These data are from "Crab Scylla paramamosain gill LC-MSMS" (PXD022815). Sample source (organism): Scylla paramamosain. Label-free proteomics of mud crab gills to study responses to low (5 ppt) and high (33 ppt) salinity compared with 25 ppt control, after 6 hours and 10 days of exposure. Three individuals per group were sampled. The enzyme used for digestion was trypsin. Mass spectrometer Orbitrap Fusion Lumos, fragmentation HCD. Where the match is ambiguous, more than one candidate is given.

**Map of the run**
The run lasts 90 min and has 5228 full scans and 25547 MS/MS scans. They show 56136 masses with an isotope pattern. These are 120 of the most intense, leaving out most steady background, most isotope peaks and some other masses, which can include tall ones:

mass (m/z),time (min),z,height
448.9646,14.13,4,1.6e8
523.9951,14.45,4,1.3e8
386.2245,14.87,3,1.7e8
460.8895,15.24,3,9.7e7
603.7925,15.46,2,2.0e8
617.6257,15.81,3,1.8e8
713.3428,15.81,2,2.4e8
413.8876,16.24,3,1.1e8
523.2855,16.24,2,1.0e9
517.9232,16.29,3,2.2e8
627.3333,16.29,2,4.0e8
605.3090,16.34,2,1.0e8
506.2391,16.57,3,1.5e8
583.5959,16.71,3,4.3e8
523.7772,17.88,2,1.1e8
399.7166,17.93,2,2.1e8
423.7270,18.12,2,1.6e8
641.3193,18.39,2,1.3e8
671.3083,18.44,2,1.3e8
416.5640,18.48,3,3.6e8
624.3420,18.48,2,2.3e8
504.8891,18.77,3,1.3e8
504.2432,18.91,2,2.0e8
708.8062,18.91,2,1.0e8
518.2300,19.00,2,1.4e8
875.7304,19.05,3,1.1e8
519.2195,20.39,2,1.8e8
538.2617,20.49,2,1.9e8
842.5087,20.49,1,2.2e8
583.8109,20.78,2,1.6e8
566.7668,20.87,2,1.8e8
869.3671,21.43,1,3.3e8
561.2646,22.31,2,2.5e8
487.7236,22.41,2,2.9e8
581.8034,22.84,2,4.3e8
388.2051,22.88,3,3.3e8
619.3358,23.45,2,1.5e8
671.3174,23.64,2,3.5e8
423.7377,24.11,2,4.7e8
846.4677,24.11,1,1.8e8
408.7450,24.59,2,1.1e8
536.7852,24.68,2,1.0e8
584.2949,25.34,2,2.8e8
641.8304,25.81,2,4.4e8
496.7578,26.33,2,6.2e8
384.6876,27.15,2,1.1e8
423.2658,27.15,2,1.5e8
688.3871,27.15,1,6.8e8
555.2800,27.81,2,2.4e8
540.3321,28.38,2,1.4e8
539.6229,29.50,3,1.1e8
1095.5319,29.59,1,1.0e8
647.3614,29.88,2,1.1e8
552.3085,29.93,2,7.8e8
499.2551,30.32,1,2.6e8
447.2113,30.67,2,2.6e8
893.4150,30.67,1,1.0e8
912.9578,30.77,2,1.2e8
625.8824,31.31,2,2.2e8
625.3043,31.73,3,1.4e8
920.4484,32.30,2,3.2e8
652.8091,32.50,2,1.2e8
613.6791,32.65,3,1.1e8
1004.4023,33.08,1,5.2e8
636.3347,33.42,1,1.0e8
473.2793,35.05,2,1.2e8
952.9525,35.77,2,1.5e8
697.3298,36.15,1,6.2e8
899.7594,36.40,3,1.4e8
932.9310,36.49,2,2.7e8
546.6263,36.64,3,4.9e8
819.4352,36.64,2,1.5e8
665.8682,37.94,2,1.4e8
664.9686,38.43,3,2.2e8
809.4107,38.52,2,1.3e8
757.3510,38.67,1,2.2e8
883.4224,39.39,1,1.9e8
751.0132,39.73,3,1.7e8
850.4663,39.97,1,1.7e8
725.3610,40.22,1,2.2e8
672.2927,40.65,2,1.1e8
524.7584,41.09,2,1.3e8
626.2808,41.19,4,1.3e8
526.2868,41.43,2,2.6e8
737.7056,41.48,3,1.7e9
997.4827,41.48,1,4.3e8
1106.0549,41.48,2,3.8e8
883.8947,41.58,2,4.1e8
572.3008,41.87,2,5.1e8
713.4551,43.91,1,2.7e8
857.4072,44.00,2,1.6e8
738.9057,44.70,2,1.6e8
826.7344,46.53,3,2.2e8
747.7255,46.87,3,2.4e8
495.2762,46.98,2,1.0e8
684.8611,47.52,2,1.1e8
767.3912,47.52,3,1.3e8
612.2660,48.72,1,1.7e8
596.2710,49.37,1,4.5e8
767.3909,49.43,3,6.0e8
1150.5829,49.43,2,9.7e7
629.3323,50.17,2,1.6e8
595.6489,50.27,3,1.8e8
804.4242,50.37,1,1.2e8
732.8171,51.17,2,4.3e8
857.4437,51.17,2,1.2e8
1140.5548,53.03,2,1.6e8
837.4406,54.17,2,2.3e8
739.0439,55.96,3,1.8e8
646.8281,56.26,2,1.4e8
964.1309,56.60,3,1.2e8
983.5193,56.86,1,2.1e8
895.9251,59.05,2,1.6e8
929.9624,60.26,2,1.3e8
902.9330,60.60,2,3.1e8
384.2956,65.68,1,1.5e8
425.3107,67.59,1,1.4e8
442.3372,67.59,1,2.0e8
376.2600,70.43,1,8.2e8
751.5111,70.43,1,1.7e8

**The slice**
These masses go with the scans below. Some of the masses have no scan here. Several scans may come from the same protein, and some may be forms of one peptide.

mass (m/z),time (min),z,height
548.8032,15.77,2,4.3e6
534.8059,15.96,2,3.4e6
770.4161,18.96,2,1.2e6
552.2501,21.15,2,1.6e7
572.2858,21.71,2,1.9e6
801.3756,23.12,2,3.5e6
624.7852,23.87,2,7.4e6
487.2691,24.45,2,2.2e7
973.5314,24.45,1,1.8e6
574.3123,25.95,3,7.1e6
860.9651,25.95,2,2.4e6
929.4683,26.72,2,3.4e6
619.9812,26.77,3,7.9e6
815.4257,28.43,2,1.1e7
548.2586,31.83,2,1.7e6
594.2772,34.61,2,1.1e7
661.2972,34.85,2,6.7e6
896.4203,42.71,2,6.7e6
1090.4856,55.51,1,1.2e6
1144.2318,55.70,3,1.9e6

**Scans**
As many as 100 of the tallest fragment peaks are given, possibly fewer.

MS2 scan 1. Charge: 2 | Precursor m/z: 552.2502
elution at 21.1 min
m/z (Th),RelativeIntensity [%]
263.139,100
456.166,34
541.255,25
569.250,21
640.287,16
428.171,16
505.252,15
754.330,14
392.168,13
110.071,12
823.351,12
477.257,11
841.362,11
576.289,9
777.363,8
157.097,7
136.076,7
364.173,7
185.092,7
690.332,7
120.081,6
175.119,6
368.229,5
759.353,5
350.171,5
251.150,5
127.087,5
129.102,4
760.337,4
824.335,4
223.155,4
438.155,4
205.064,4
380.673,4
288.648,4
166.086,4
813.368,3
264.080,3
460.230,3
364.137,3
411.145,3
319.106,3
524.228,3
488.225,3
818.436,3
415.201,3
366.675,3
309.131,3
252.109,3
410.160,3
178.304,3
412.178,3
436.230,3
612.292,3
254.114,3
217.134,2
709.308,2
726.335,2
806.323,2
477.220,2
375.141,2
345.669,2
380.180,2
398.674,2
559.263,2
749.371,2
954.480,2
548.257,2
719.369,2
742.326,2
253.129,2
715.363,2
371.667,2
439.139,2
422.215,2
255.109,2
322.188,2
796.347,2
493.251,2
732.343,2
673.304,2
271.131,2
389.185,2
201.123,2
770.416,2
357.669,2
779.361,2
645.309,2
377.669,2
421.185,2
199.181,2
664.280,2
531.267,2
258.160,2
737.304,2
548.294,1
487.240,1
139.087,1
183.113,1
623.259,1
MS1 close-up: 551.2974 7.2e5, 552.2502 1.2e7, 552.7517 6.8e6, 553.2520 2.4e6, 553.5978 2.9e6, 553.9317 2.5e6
Best hit: M[Oxidation]GNHIANSPF, 99%
Source protein: Filamin-A (O3P69_013002, A0AAW0TTV3)
Interpreted peaks: immonium H 110.071, immonium F 120.081, internal-SP-CO 157.097, y1+ 166.086, internal-SP 185.092, b2+ 205.064, internal-HI-CO 223.155, internal-HI 251.150, internal-NH 252.109, b3-CH4SO+ 255.109, y2+ 263.139, internal-GNH 309.131, b3+ 319.106, internal-HIA 322.188, y3+ 350.171, b7++ 377.669, b4-CH4SO+ 392.168, b8-H2O++ 412.178, b8++ 421.185, internal-GNHI 422.215, a4+ 428.171, internal-NHIA 436.230, b4-H2O+ 438.155, b4-NH3+ 439.139, b4+ 456.166, b5-CH4SO+ 505.252, a5+ 541.255, b5+ 569.250, b6-CH4SO+ 576.289, a6+ 612.292, b6-NH3+ 623.259, b6+ 640.287, b7-CH4SO+ 690.332, a7+ 726.335, b7-NH3+ 737.304, b7+ 754.330, b8-CH4SO+ 777.363, a8+ 813.368, b8-H2O+ 823.351, b8-NH3+ 824.335, b8+ 841.362

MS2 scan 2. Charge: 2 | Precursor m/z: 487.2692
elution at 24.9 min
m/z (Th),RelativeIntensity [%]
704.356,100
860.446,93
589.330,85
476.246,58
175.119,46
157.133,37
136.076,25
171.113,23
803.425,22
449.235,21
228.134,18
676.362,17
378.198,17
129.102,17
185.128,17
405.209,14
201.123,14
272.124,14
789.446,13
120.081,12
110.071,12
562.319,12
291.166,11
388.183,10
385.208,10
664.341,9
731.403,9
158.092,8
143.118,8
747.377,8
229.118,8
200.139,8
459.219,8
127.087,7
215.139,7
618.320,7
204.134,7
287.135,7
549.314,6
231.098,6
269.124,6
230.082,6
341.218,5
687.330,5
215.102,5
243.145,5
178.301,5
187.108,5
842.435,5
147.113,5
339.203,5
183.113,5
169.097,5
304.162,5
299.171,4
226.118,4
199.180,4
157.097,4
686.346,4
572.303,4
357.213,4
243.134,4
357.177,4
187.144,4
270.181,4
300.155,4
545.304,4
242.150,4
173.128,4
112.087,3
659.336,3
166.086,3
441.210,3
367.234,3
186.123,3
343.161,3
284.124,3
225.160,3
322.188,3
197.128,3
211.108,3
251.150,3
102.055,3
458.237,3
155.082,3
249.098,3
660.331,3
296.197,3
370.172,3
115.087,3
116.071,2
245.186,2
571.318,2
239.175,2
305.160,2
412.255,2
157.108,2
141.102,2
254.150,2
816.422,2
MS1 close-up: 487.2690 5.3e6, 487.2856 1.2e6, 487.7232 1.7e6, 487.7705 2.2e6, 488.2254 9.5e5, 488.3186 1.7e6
Best hit: LGVDIATER, 99%
Source protein: Filamin-A (O3P69_013002, A0AAW0TTV3)
Interpreted peaks: immonium E 102.055, immonium R-NH3 112.087, internal-GV-CO 129.102, a2+ 143.118, internal-GV 157.097, y1-H2O+ 157.108, y1-NH3+ 158.092, b2+ 171.113, y1+ 175.119, internal-VD-CO 187.108, internal-DI-CO 201.123, internal-VD 215.102, internal-DI 229.118, internal-TE 231.098, b3+ 270.181, internal-GVD 272.124, y2-NH3+ 287.135, internal-DIA 300.155, y2+ 304.162, a4+ 357.213, b4+ 385.208, y3-NH3+ 388.183, y3+ 405.209, y4-H2O+ 458.237, y4-NH3+ 459.219, y4+ 476.246, y5-H2O+ 571.318, y5-NH3+ 572.303, y5+ 589.330, y6-H2O+ 686.346, y6-NH3+ 687.330, y6+ 704.356, y7+ 803.425, y8-H2O+ 842.435, y8+ 860.446
Probable co-eluting peptide: ALLNIASSGK (2+, m/z 487.29): y1+ 147.113, b2+ 185.128, y2+ 204.134, y3+ 291.166, y4+ 378.198, b4+ 412.255, y5+ 449.235, y6+ 562.319, y7+ 676.362, y8+ 789.446

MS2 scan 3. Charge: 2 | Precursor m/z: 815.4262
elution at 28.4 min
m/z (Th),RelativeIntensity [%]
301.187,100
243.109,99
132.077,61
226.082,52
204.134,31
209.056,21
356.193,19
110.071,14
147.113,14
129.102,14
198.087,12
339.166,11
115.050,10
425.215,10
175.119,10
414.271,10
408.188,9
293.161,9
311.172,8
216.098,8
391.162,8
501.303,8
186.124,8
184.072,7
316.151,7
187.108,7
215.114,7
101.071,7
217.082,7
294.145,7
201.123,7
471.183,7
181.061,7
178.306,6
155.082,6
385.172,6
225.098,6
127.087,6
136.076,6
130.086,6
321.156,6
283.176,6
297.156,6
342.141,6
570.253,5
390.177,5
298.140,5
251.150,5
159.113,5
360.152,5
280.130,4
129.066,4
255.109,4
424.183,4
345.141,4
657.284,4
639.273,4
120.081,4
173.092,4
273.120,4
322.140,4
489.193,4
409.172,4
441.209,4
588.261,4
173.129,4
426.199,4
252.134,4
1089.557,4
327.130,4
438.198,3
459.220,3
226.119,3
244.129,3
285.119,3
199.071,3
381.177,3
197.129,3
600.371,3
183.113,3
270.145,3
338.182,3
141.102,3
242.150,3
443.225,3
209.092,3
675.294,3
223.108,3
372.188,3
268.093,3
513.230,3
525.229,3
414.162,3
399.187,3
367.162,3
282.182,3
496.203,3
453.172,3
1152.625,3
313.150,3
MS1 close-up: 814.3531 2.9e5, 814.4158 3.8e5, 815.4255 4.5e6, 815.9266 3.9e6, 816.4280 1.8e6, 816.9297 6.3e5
Best hit: NQISVGSQSEVSLPGK, 99%
Source protein: Filamin-A (O3P69_013002, A0AAW0TTV3)
Interpreted peaks: immonium Q 101.071, internal-PG-CO 127.087, y1-H2O+ 129.102, y1-NH3+ 130.086, y1+ 147.113, internal-PG 155.082, internal-IS-CO 173.129, internal-IS-H2O 183.113, y2-H2O+ 186.124, y2-NH3+ 187.108, internal-SQ-H2O 198.087, internal-SE-H2O 199.071, internal-IS 201.123, y2+ 204.134, a2+ 215.114, internal-SQ 216.098, internal-SE 217.082, b2-H2O+ 225.098, b2-NH3+ 226.082, internal-SVG-H2O 226.119, internal-QI 242.150, b2+ 243.109, internal-SVG 244.129, internal-GSQ-H2O 255.109, internal-GSQ 273.120, y3-H2O+ 283.176, internal-SEV-H2O 298.140, y3+ 301.187, internal-SEV 316.151, internal-QSE-H2O 327.130, b3-H2O+ 338.182, b3-NH3+ 339.166, internal-QSE 345.141, b3+ 356.193, internal-GSQS 360.152, internal-VGSQ 372.188, y4+ 414.271, b4-H2O+ 425.215, b4-NH3+ 426.199, b4+ 443.225, y5+ 501.303, y6+ 600.371

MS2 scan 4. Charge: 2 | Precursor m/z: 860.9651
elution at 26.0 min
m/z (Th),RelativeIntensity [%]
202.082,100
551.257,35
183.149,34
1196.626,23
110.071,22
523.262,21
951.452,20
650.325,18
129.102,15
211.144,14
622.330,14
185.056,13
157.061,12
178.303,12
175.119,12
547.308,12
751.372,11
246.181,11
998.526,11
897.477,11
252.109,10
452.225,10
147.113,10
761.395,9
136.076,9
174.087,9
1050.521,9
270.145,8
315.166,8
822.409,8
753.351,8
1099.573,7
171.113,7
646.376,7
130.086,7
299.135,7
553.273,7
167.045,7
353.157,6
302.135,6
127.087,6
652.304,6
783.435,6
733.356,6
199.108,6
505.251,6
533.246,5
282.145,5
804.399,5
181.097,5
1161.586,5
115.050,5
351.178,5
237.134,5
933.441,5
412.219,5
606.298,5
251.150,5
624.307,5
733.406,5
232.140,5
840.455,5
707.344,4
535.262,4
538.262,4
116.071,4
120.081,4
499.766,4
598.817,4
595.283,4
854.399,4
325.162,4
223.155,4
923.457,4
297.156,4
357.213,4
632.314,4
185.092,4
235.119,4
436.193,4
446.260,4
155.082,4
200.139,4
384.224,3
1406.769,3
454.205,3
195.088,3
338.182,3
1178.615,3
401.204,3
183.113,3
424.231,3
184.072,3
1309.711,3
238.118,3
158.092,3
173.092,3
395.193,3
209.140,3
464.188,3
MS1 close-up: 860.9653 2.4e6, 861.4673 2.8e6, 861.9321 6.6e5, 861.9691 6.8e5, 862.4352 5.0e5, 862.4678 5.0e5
Best hit: SNIPLPTTGGHVTAEVK, 99%
Source protein: Filamin-A (O3P69_013002, A0AAW0TTV3)
Interpreted peaks: immonium H 110.071, y1-H2O+ 129.102, y1-NH3+ 130.086, y1+ 147.113, a2+ 174.087, b2-H2O+ 184.072, b2-NH3+ 185.056, b2+ 202.082, y2+ 246.181, internal-GGH 252.109, b3-H2O+ 297.156, internal-TAE 302.135, b3+ 315.166, internal-HVT 338.182, internal-GGHV 351.178, internal-TGGH 353.157, y3-H2O+ 357.213, a4+ 384.224, b4-NH3+ 395.193, internal-VTAE 401.204, b4+ 412.219, y4+ 446.260, y10++ 499.766, y5+ 547.308, internal-PTTGGH 551.257, y12++ 598.817, y6+ 646.376, y7+ 783.435, y8+ 840.455, y9+ 897.477, y10+ 998.526, y11+ 1099.573, y12-H2O+ 1178.615, y12+ 1196.626, y13+ 1309.711, y14+ 1406.769

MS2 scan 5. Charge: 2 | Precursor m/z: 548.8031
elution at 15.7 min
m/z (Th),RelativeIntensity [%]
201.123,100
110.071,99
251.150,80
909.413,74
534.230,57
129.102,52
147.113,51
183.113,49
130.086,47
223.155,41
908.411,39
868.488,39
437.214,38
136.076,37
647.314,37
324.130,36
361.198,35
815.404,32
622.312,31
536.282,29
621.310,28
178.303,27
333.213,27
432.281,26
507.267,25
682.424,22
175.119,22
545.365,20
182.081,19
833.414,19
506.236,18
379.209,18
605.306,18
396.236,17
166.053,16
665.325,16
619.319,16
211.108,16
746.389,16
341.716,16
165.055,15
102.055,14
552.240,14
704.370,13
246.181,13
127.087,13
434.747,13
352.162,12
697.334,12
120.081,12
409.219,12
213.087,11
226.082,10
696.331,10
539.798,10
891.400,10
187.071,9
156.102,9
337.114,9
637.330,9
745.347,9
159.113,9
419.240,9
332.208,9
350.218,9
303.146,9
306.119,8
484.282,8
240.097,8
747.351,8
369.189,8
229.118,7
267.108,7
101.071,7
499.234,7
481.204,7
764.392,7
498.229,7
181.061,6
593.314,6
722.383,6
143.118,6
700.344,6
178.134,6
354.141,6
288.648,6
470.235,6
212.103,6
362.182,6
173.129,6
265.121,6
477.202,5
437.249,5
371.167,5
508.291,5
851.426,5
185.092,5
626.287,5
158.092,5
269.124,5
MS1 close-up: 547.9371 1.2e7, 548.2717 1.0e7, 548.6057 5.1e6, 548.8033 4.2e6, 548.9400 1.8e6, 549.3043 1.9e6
Best hit: EVGEHLVSVK, 99%
Source protein: Filamin-A (O3P69_013002, A0AAW0TTV3)
Interpreted peaks: a1+ 102.055, immonium H 110.071, y1-H2O+ 129.102, y1-NH3+ 130.086, y1+ 147.113, a2+ 201.123, b2-H2O+ 211.108, b2+ 229.118, y2+ 246.181, internal-GEH-H2O 306.119, internal-GEH 324.130, y3+ 333.213, y6++ 341.716, internal-HLV 350.218, y4+ 432.281, y8++ 434.747, internal-GEHL 437.214, internal-HLVS 437.249, y9++ 484.282, b5-H2O+ 534.230, precursor-H2O++ 539.798, y5+ 545.365, b5+ 552.240, a6+ 637.330, b6-H2O+ 647.314, b6+ 665.325, y6+ 682.424, b7-H2O+ 746.389, b7+ 764.392, b8-H2O+ 833.414, b8+ 851.426, y8+ 868.488

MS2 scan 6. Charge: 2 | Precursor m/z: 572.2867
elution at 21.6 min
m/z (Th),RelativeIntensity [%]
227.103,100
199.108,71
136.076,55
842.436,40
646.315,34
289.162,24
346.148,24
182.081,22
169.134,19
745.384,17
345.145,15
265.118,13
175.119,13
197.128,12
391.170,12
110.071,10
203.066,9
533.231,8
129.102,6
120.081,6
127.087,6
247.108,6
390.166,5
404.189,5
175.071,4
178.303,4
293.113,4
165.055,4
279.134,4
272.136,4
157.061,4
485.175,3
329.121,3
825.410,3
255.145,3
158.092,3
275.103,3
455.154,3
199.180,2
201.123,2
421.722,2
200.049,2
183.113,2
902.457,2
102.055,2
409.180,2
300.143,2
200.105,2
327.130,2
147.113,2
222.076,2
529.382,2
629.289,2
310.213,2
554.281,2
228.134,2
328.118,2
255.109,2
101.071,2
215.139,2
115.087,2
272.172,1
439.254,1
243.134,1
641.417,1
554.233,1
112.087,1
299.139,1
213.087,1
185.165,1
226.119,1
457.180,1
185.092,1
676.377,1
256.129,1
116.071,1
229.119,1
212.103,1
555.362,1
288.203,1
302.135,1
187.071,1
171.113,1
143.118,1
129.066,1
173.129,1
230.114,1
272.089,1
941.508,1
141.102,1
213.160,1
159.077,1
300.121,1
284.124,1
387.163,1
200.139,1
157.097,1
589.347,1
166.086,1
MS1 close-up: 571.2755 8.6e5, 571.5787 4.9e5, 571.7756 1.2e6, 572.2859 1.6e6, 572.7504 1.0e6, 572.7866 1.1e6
Best hit: SDVPVIEDNR, 99%
Source protein: Filamin-A (O3P69_013002, A0AAW0TTV3)
Interpreted peaks: immonium E 102.055, immonium R-NH3 112.087, y1-NH3+ 158.092, a2+ 175.071, y1+ 175.119, b2+ 203.066, y2-NH3+ 272.136, b3-H2O+ 284.124, y2+ 289.162, b3+ 302.135, internal-PVI 310.213, y3-NH3+ 387.163, y3+ 404.189, y7++ 421.722, internal-PVIE 439.254, y4+ 533.231, internal-PVIED 554.281, y5-NH3+ 629.289, y5+ 646.315, y6+ 745.384, y7-NH3+ 825.410, y7+ 842.436, y8+ 941.508

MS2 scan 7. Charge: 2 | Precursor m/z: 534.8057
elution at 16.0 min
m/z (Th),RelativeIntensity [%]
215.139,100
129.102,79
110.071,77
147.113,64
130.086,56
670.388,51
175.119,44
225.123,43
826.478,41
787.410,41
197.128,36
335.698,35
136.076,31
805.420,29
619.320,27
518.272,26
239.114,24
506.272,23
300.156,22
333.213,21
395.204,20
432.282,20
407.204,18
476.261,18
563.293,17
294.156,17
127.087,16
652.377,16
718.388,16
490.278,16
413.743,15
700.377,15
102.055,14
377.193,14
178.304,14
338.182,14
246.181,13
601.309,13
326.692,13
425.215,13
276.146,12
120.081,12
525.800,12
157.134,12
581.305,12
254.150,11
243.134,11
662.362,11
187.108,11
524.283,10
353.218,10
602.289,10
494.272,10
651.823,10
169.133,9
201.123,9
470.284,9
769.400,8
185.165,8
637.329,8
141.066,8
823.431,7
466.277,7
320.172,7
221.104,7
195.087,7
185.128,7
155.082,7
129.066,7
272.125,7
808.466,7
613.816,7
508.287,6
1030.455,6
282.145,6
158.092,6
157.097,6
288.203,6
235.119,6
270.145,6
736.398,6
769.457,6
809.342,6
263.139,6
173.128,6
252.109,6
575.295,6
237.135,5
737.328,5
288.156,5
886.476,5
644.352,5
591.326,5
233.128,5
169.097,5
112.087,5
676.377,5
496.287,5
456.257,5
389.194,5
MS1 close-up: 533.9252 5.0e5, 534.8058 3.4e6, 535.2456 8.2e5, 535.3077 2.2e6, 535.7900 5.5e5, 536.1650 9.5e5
Best hit: ELGVHTVSVK, 99%
Source protein: Filamin-A (O3P69_013002, A0AAW0TTV3)
Interpreted peaks: a1+ 102.055, immonium H 110.071, y1-H2O+ 129.102, y1-NH3+ 130.086, y1+ 147.113, internal-GV 157.097, internal-VS-H2O 169.097, internal-TV-CO 173.128, internal-VS 187.108, internal-TV 201.123, a2+ 215.139, internal-HT-H2O 221.104, b2-H2O+ 225.123, internal-VH 237.135, internal-HT 239.114, b2+ 243.134, y2+ 246.181, internal-TVS-H2O 270.145, b3-H2O+ 282.145, internal-TVS 288.156, internal-GVH 294.156, b3+ 300.156, internal-VHT-H2O 320.172, y6-H2O++ 326.692, y3+ 333.213, y6++ 335.698, internal-VHT 338.182, internal-GVHT 395.204, y8++ 413.743, internal-HTVS 425.215, y4+ 432.282, y9++ 470.284, b5-H2O+ 518.272, precursor-H2O++ 525.800, b6-H2O+ 619.320, b6+ 637.329, y6-H2O+ 652.377, y6+ 670.388, b7-H2O+ 718.388, b7+ 736.398, y7+ 769.457, b8-H2O+ 805.420, y8-H2O+ 808.466, b8+ 823.431, y8+ 826.478

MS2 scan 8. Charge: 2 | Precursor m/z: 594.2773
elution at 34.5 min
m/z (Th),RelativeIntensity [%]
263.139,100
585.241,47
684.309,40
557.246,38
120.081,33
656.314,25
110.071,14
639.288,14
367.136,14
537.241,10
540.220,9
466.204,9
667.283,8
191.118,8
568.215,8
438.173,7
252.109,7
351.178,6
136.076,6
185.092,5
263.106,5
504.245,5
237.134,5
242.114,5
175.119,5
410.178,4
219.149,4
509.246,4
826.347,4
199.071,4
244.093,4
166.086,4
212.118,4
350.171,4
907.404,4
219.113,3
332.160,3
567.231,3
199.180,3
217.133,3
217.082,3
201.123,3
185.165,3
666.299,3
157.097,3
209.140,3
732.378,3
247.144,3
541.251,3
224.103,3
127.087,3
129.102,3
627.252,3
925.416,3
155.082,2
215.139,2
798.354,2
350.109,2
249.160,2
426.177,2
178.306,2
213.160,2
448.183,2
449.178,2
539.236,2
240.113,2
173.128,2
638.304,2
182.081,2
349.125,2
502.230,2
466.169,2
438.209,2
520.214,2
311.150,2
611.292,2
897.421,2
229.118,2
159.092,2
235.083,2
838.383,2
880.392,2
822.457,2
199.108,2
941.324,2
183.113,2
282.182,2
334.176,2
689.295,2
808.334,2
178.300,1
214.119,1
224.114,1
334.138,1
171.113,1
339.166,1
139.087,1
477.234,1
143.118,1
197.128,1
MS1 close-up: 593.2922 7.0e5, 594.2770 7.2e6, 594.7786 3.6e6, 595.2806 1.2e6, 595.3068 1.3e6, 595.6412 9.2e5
Best hit: FADNHVPGSPF, 99%
Source protein: Filamin-A (O3P69_013002, A0AAW0TTV3)
Interpreted peaks: immonium H 110.071, immonium F 120.081, internal-PG-CO 127.087, internal-PG 155.082, internal-SP-CO 157.097, y1+ 166.086, internal-SP 185.092, a2+ 191.118, internal-VP 197.128, internal-HV-CO 209.140, b2+ 219.113, internal-PGS-H2O 224.103, internal-NH-CO 224.114, internal-HV 237.134, internal-PGS 242.114, internal-NH 252.109, y2+ 263.139, y3-H2O+ 332.160, b3+ 334.138, internal-PGSP 339.166, y3+ 350.171, internal-NHV 351.178, internal-DNH 367.136, internal-ADNH 438.173, b4+ 448.183, internal-DNHV 466.204, y5+ 504.245, a5+ 557.246, b5-H2O+ 567.231, b5-NH3+ 568.215, b5+ 585.241, a6+ 656.314, b6-H2O+ 666.299, b6-NH3+ 667.283, b6+ 684.309, b8+ 838.383, a9+ 897.421, b9-H2O+ 907.404, b9+ 925.416

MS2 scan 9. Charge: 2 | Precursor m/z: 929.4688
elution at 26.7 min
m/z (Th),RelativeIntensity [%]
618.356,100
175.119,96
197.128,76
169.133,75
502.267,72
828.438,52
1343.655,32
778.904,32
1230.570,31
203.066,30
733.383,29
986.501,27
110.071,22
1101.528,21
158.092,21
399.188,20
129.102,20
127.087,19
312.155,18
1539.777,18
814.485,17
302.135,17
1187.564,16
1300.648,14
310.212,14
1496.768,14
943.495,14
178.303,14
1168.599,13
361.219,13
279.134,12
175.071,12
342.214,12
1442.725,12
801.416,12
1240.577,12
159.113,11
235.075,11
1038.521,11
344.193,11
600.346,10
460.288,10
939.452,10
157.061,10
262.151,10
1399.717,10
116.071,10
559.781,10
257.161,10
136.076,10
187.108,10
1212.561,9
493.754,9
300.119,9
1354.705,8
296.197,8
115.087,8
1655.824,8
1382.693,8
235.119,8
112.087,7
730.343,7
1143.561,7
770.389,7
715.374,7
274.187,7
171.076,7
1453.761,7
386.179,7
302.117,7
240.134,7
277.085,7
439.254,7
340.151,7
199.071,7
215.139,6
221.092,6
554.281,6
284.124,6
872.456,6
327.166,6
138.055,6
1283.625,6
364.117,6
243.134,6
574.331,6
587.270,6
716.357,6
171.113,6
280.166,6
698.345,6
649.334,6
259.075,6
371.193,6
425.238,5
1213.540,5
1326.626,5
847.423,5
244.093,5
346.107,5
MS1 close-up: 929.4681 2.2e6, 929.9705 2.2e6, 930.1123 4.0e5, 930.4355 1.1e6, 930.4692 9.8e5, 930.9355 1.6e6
Against scan 6, the neutral mass is about 714.36 Da heavier. Recurring here: scan 6's b2+, b3+ and y1+. Moved by the same mass, divided by the ion's charge: scan 6's y7++ to 778.904 (y14++ here).
Best hit: SDVPVIEDNRDGTVSVR, 99%
Source protein: Filamin-A (O3P69_013002, A0AAW0TTV3)
Interpreted peaks: immonium R-NH3 112.087, y1-NH3+ 158.092, internal-VS-CO 159.113, internal-VP-CO 169.133, a2+ 175.071, y1+ 175.119, internal-VS 187.108, internal-VP 197.128, b2+ 203.066, internal-IE-CO 215.139, internal-IE 243.134, y2-NH3+ 257.161, y2+ 274.187, b3-H2O+ 284.124, internal-VPV 296.197, b3+ 302.135, internal-PVI 310.212, internal-DVP 312.155, y3-NH3+ 344.193, y3+ 361.219, a4+ 371.193, internal-DNR 386.179, b4+ 399.188, internal-PVIE 439.254, y4+ 460.288, y9-NH3++ 493.754, y9++ 502.267, internal-PVIED 554.281, y10++ 559.781, y6-H2O+ 600.346, y6+ 618.356, y7-H2O+ 715.374, y7-NH3+ 716.357, y7+ 733.383, y14-NH3++ 770.389, y14++ 778.904, y15++ 828.438, y8-NH3+ 872.456, y9-NH3+ 986.501, y10-NH3+ 1101.528, y11-NH3+ 1230.570, b11+ 1240.577, y12-NH3+ 1343.655, y13-NH3+ 1442.725, y14-NH3+ 1539.777

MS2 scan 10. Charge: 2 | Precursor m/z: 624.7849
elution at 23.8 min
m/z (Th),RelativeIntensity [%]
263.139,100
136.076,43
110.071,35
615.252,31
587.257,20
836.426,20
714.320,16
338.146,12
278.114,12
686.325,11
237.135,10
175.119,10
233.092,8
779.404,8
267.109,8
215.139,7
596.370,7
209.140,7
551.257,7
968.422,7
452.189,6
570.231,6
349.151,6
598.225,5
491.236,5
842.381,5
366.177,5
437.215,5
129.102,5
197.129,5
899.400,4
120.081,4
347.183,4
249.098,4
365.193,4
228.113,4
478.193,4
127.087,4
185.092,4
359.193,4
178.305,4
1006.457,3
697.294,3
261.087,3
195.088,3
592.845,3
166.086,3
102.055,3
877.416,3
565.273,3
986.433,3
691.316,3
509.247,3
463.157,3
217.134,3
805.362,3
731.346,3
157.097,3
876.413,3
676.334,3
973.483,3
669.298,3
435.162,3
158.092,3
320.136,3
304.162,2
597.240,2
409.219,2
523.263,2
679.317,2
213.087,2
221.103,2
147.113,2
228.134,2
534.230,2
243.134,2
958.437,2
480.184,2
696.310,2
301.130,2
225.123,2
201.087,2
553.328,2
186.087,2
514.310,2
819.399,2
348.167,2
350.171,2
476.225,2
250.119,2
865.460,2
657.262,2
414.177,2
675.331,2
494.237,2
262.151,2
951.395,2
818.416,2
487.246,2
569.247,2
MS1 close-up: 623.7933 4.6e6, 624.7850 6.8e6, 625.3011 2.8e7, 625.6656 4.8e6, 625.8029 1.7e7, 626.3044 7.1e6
Best hit: YNAEHVQGSPF, 99%
Source protein: Filamin-A (O3P69_013002, A0AAW0TTV3)
Interpreted peaks: immonium E 102.055, immonium H 110.071, immonium F 120.081, immonium Y 136.076, internal-SP-CO 157.097, internal-NA-CO 158.092, y1+ 166.086, internal-SP 185.092, internal-NA 186.087, internal-AE 201.087, internal-HV-CO 209.140, internal-VQ 228.134, internal-HV 237.135, internal-EH-H2O 249.098, a2+ 250.119, b2-NH3+ 261.087, y2+ 263.139, internal-EH 267.109, b2+ 278.114, internal-AEH-H2O 320.136, internal-AEH 338.146, internal-EHV-H2O 348.167, b3+ 349.151, y3+ 350.171, internal-HVQ 365.193, internal-EHV 366.177, internal-AEHV 437.215, internal-NAEH 452.189, b4+ 478.193, internal-EHVQ 494.237, a5+ 587.257, b5-H2O+ 597.240, b5-NH3+ 598.225, b5+ 615.252, a6+ 686.325, b6-H2O+ 696.310, b6-NH3+ 697.294, b6+ 714.320, b7+ 842.381, b8+ 899.400, a9+ 958.437, b9-H2O+ 968.422, b9+ 986.433

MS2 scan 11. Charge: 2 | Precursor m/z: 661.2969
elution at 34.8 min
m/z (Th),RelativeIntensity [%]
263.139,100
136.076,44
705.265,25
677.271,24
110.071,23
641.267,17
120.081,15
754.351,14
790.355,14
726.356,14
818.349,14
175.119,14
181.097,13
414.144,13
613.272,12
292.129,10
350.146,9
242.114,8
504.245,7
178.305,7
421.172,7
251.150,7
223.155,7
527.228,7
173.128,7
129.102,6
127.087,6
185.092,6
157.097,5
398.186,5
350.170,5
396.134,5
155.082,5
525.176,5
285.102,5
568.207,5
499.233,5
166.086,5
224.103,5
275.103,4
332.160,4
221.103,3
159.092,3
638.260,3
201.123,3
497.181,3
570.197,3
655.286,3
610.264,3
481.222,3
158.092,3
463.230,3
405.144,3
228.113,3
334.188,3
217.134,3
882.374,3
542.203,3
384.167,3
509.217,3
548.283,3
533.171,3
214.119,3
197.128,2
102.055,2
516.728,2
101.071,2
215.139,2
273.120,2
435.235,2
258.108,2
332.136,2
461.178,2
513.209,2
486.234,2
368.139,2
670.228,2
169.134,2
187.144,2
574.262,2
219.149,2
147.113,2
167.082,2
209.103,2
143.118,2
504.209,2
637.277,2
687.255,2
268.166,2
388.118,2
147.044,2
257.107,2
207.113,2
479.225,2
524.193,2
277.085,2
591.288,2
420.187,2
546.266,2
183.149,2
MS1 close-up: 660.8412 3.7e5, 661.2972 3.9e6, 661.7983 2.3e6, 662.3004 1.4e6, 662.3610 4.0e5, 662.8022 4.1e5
Best hit: YQEM[Oxidation]HIPGSPF, 99%
Source protein: Filamin-A (O3P69_013002, A0AAW0TTV3)
Interpreted peaks: immonium Q 101.071, immonium E 102.055, immonium H 110.071, immonium F 120.081, internal-PG-CO 127.087, immonium Y 136.076, internal-PG 155.082, internal-SP-CO 157.097, y1+ 166.086, internal-SP-H2O 167.082, internal-SP 185.092, internal-HI-CO 223.155, internal-PGS-H2O 224.103, internal-PGS 242.114, internal-HI 251.150, internal-M[Oxidation]H-CO 257.107, internal-QE 258.108, y2+ 263.139, internal-IPG 268.166, b2-NH3+ 275.103, internal-EM[Oxidation] 277.085, internal-M[Oxidation]H 285.102, b2+ 292.129, y3-H2O+ 332.160, y3+ 350.170, internal-EM[Oxidation]H-H2O 396.134, internal-M[Oxidation]HI 398.186, internal-QEM[Oxidation] 405.144, internal-EM[Oxidation]H 414.144, b3+ 421.172, y5-H2O+ 486.234, b4-CH4SO+ 504.209, y5+ 504.245, internal-EM[Oxidation]HI 527.228, internal-QEM[Oxidation]H 542.203, b4+ 568.207, b5-CH4SO+ 641.267, a5+ 677.271, b5-H2O+ 687.255, b5+ 705.265, b6-CH4SO+ 754.351, a6+ 790.355, b6+ 818.349

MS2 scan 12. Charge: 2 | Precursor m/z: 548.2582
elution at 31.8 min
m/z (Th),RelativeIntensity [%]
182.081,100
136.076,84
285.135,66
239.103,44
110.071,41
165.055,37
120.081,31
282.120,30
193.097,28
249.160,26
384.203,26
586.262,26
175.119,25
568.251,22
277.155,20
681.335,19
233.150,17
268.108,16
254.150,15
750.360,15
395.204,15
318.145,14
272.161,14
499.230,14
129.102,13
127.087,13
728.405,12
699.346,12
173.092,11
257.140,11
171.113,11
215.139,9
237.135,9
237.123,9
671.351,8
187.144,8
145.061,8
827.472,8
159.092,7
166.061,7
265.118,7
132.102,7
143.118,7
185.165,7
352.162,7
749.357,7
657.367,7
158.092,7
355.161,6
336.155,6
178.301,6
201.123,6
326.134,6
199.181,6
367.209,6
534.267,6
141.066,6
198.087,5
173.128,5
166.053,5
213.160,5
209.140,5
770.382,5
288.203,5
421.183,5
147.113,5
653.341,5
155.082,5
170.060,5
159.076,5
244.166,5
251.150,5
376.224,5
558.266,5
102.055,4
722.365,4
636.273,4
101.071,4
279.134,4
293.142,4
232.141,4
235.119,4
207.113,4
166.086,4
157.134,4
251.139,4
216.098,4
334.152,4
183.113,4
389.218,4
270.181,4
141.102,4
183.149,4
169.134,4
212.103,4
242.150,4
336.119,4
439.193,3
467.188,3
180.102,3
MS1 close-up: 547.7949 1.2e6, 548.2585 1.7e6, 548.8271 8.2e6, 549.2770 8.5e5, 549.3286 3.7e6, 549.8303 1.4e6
Best hit: FHVDSIASGY, 99%
Source protein: Filamin-A (O3P69_013002, A0AAW0TTV3)
Interpreted peaks: immonium H 110.071, immonium F 120.081, immonium Y 136.076, internal-AS-H2O 141.066, internal-SG 145.061, internal-AS 159.076, internal-SI-CO 173.128, y1+ 182.081, internal-SI-H2O 183.113, internal-ASG-H2O 198.087, internal-SI 201.123, internal-HV-CO 209.140, internal-ASG 216.098, internal-HV 237.135, y2+ 239.103, internal-SIA-H2O 254.150, a2+ 257.140, internal-SIA 272.161, b2+ 285.135, y3+ 326.134, internal-HVD 352.162, b3+ 384.203, internal-HVDS 439.193, b4+ 499.230, a5+ 558.266, b5-H2O+ 568.251, b5+ 586.262, a6+ 671.351, b6-H2O+ 681.335, b6+ 699.346, b7+ 770.382

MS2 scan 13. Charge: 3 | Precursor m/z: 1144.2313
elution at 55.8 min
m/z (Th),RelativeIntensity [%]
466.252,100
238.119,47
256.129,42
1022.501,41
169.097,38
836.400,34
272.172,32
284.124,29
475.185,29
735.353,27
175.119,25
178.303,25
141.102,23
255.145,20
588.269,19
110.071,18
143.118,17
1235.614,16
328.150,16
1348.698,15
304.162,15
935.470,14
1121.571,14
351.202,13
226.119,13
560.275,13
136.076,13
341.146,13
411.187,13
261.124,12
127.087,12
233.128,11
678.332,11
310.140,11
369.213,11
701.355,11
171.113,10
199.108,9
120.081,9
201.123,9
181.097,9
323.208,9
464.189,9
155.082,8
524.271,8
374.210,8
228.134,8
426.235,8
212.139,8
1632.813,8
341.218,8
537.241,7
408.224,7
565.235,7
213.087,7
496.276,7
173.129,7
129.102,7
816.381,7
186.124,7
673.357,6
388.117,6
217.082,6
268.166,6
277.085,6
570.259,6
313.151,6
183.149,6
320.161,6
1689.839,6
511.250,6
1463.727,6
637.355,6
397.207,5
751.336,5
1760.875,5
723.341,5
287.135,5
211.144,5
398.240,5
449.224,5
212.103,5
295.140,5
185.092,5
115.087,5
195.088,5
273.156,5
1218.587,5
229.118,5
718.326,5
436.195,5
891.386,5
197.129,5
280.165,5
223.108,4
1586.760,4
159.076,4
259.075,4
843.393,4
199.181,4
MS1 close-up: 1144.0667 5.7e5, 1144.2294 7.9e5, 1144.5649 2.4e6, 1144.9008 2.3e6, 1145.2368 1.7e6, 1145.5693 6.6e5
Best hit: GIPASLPTEM[Oxidation]LIDTTDAGPADLNVSVTGPDGHPR, 90%
Source protein: Filamin-A (O3P69_013002, A0AAW0TTV3)
Interpreted peaks: immonium H 110.071, a2+ 143.118, b2+ 171.113, y1+ 175.119, internal-AGP 226.119, internal-PAS-H2O 238.119, y2-NH3+ 255.145, internal-PAS 256.129, b3+ 268.166, y2+ 272.172, internal-PAD 284.124, internal-PTE-H2O 310.140, internal-PTE 328.150, internal-DAGP 341.146, internal-IPAS 369.213, internal-M[Oxidation]LI 374.210, internal-PADL 397.207, a5+ 398.240, b5-H2O+ 408.224, b5+ 426.235, y4-NH3+ 449.224, y4+ 466.252, internal-PTEM[Oxidation] 475.185, internal-PADLN 511.250, internal-PTEM[Oxidation]L 588.269, y6+ 678.332, internal-PTEM[Oxidation]LI 701.355, y7-NH3+ 718.326, y7+ 735.353, y8+ 836.400, y9+ 935.470, y10+ 1022.501, y11+ 1121.571, y12-NH3+ 1218.587, y12+ 1235.614, y13+ 1348.698, y14+ 1463.727

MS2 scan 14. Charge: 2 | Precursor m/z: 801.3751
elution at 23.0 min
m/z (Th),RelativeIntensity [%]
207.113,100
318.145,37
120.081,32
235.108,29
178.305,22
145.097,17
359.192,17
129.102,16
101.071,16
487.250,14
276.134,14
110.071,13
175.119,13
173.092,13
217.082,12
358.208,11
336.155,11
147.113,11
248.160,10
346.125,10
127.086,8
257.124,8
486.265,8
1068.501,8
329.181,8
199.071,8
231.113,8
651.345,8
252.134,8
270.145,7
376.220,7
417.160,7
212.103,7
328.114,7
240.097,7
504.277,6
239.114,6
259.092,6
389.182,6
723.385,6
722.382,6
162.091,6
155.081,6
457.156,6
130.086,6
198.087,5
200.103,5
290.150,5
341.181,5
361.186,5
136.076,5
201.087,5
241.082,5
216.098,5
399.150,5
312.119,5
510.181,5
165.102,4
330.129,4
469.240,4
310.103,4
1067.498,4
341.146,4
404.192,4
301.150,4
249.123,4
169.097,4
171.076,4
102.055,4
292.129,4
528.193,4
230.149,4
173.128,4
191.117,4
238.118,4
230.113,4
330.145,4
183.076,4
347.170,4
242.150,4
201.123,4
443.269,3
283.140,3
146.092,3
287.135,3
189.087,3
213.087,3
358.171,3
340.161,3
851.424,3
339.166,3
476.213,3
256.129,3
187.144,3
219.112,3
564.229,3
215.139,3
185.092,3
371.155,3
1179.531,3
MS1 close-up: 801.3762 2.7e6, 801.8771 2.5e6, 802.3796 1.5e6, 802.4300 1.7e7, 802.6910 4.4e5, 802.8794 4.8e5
Best hit: SFTAQSEEAFQQTK, 99%
Source protein: Filamin-A (O3P69_013002, A0AAW0TTV3)
Interpreted peaks: immonium Q 101.071, immonium E 102.055, immonium F 120.081, y1-H2O+ 129.102, y1-NH3+ 130.086, internal-TA-CO 145.097, y1+ 147.113, internal-TA-H2O 155.081, internal-TA 173.092, internal-EA-H2O 183.076, internal-SE-CO 189.087, internal-AF-CO 191.117, internal-QS-H2O 198.087, internal-SE-H2O 199.071, internal-AQ 200.103, internal-EA 201.087, a2+ 207.113, internal-QT-H2O 212.103, internal-QS 216.098, internal-SE 217.082, internal-AF 219.112, internal-QT 230.113, y2-H2O+ 230.149, internal-FT-H2O 231.113, b2+ 235.108, internal-EE-H2O 241.082, y2+ 248.160, internal-FT 249.123, internal-QQ 257.124, internal-EE 259.092, internal-FQ 276.134, internal-TAQ-H2O 283.140, internal-AQS 287.135, internal-TAQ 301.150, internal-EEA-H2O 312.119, b3-H2O+ 318.145, internal-SEE-H2O 328.114, internal-EEA 330.129, b3+ 336.155, internal-QQT-H2O 340.161, internal-SEE 346.125, internal-AFQ 347.170, internal-QQT 358.171, y3-H2O+ 358.208, y3-NH3+ 359.192, y3+ 376.220, b4-H2O+ 389.182, internal-FQQ 404.192, internal-SEEA 417.160, internal-EAFQ 476.213, y4-H2O+ 486.265, y4-NH3+ 487.250, y4+ 504.277, y5+ 651.345, y6+ 722.382, y7+ 851.424, y9+ 1067.498

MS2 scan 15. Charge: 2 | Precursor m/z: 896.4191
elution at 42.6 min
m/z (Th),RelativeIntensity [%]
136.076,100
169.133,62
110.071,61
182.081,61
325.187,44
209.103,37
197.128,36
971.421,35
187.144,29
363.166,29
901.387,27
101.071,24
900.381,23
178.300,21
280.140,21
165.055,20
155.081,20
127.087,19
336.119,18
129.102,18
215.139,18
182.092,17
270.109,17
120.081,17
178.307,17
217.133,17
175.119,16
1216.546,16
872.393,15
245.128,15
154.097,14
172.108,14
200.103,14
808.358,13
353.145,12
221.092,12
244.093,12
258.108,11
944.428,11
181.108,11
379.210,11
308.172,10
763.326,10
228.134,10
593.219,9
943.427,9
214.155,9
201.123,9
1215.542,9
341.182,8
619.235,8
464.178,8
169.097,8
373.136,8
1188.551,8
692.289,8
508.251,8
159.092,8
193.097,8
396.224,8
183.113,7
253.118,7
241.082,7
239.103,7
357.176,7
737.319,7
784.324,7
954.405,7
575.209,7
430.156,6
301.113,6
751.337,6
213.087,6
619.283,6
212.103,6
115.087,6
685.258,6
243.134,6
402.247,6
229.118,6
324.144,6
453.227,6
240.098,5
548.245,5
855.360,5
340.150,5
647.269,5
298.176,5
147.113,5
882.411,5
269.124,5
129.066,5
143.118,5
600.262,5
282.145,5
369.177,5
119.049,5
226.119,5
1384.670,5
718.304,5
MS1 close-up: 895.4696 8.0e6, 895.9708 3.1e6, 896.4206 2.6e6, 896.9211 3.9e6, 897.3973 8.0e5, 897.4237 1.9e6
Best hit: YGDQEVAHAPFPVQAY, 99%
Source protein: Filamin-A (O3P69_013002, A0AAW0TTV3)
Interpreted peaks: immonium Q 101.071, immonium H 110.071, immonium F 120.081, immonium Y 136.076, y1+ 182.081, a2+ 193.097, b2+ 221.092, y2+ 253.118, internal-AHA 280.140, internal-GDQ 301.113, internal-VAH 308.172, internal-PVQ 325.187, b3+ 336.119, internal-QEV 357.176, y3-H2O+ 363.166, internal-DQE 373.136, internal-VAHA 379.210, internal-PVQA 396.224, internal-GDQE 430.156, internal-HAPF 453.227, b4+ 464.178, b5-H2O+ 575.209, b5+ 593.219, b6+ 692.289, b7+ 763.326, a8+ 872.393, b8+ 900.381, a9+ 943.427, a9+ isotope 944.428, b9+ 971.421, b11+ 1215.542

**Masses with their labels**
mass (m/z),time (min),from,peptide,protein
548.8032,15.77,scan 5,EVGEHLVSVK,Filamin-A (A0AAW0TTV3)
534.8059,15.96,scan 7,ELGVHTVSVK,Filamin-A (A0AAW0TTV3)
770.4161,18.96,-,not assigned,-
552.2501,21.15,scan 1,M[Oxidation]GNHIANSPF,Filamin-A (A0AAW0TTV3)
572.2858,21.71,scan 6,SDVPVIEDNR,Filamin-A (A0AAW0TTV3)
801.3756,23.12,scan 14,SFTAQSEEAFQQTK,Filamin-A (A0AAW0TTV3)
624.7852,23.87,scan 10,YNAEHVQGSPF,Filamin-A (A0AAW0TTV3)
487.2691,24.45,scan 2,LGVDIATER,Filamin-A (A0AAW0TTV3)
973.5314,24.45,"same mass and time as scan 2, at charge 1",LGVDIATER,Filamin-A (A0AAW0TTV3)
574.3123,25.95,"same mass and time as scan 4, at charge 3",SNIPLPTTGGHVTAEVK,Filamin-A (A0AAW0TTV3)
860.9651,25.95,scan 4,SNIPLPTTGGHVTAEVK,Filamin-A (A0AAW0TTV3)
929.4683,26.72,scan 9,SDVPVIEDNRDGTVSVR,Filamin-A (A0AAW0TTV3)
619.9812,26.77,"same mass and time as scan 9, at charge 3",SDVPVIEDNRDGTVSVR,Filamin-A (A0AAW0TTV3)
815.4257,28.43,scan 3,NQISVGSQSEVSLPGK,Filamin-A (A0AAW0TTV3)
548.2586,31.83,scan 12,FHVDSIASGY,Filamin-A (A0AAW0TTV3)
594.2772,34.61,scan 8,FADNHVPGSPF,Filamin-A (A0AAW0TTV3)
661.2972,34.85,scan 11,YQEM[Oxidation]HIPGSPF,Filamin-A (A0AAW0TTV3)
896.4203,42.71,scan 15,YGDQEVAHAPFPVQAY,Filamin-A (A0AAW0TTV3)
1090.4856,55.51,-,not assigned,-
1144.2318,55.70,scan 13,GIPASLPTEM[Oxidation]LIDTTDAGPADLNVSVTGPDGHPR,Filamin-A (A0AAW0TTV3)

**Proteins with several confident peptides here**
- Scans 1, 2, 3, 4, 5, 6, 7, 8, 9, 10, 11, 12, 13, 14 and 15: 15 peptides of Filamin-A (O3P69_013002, A0AAW0TTV3). These scans cover residues 123-131, 201-234, 264-279, 370-383, 403-419, 425-441, 456-466, 468-477, 576-591, 632-641, 643-652, 737-747 and 825-845 of its 1265 residues.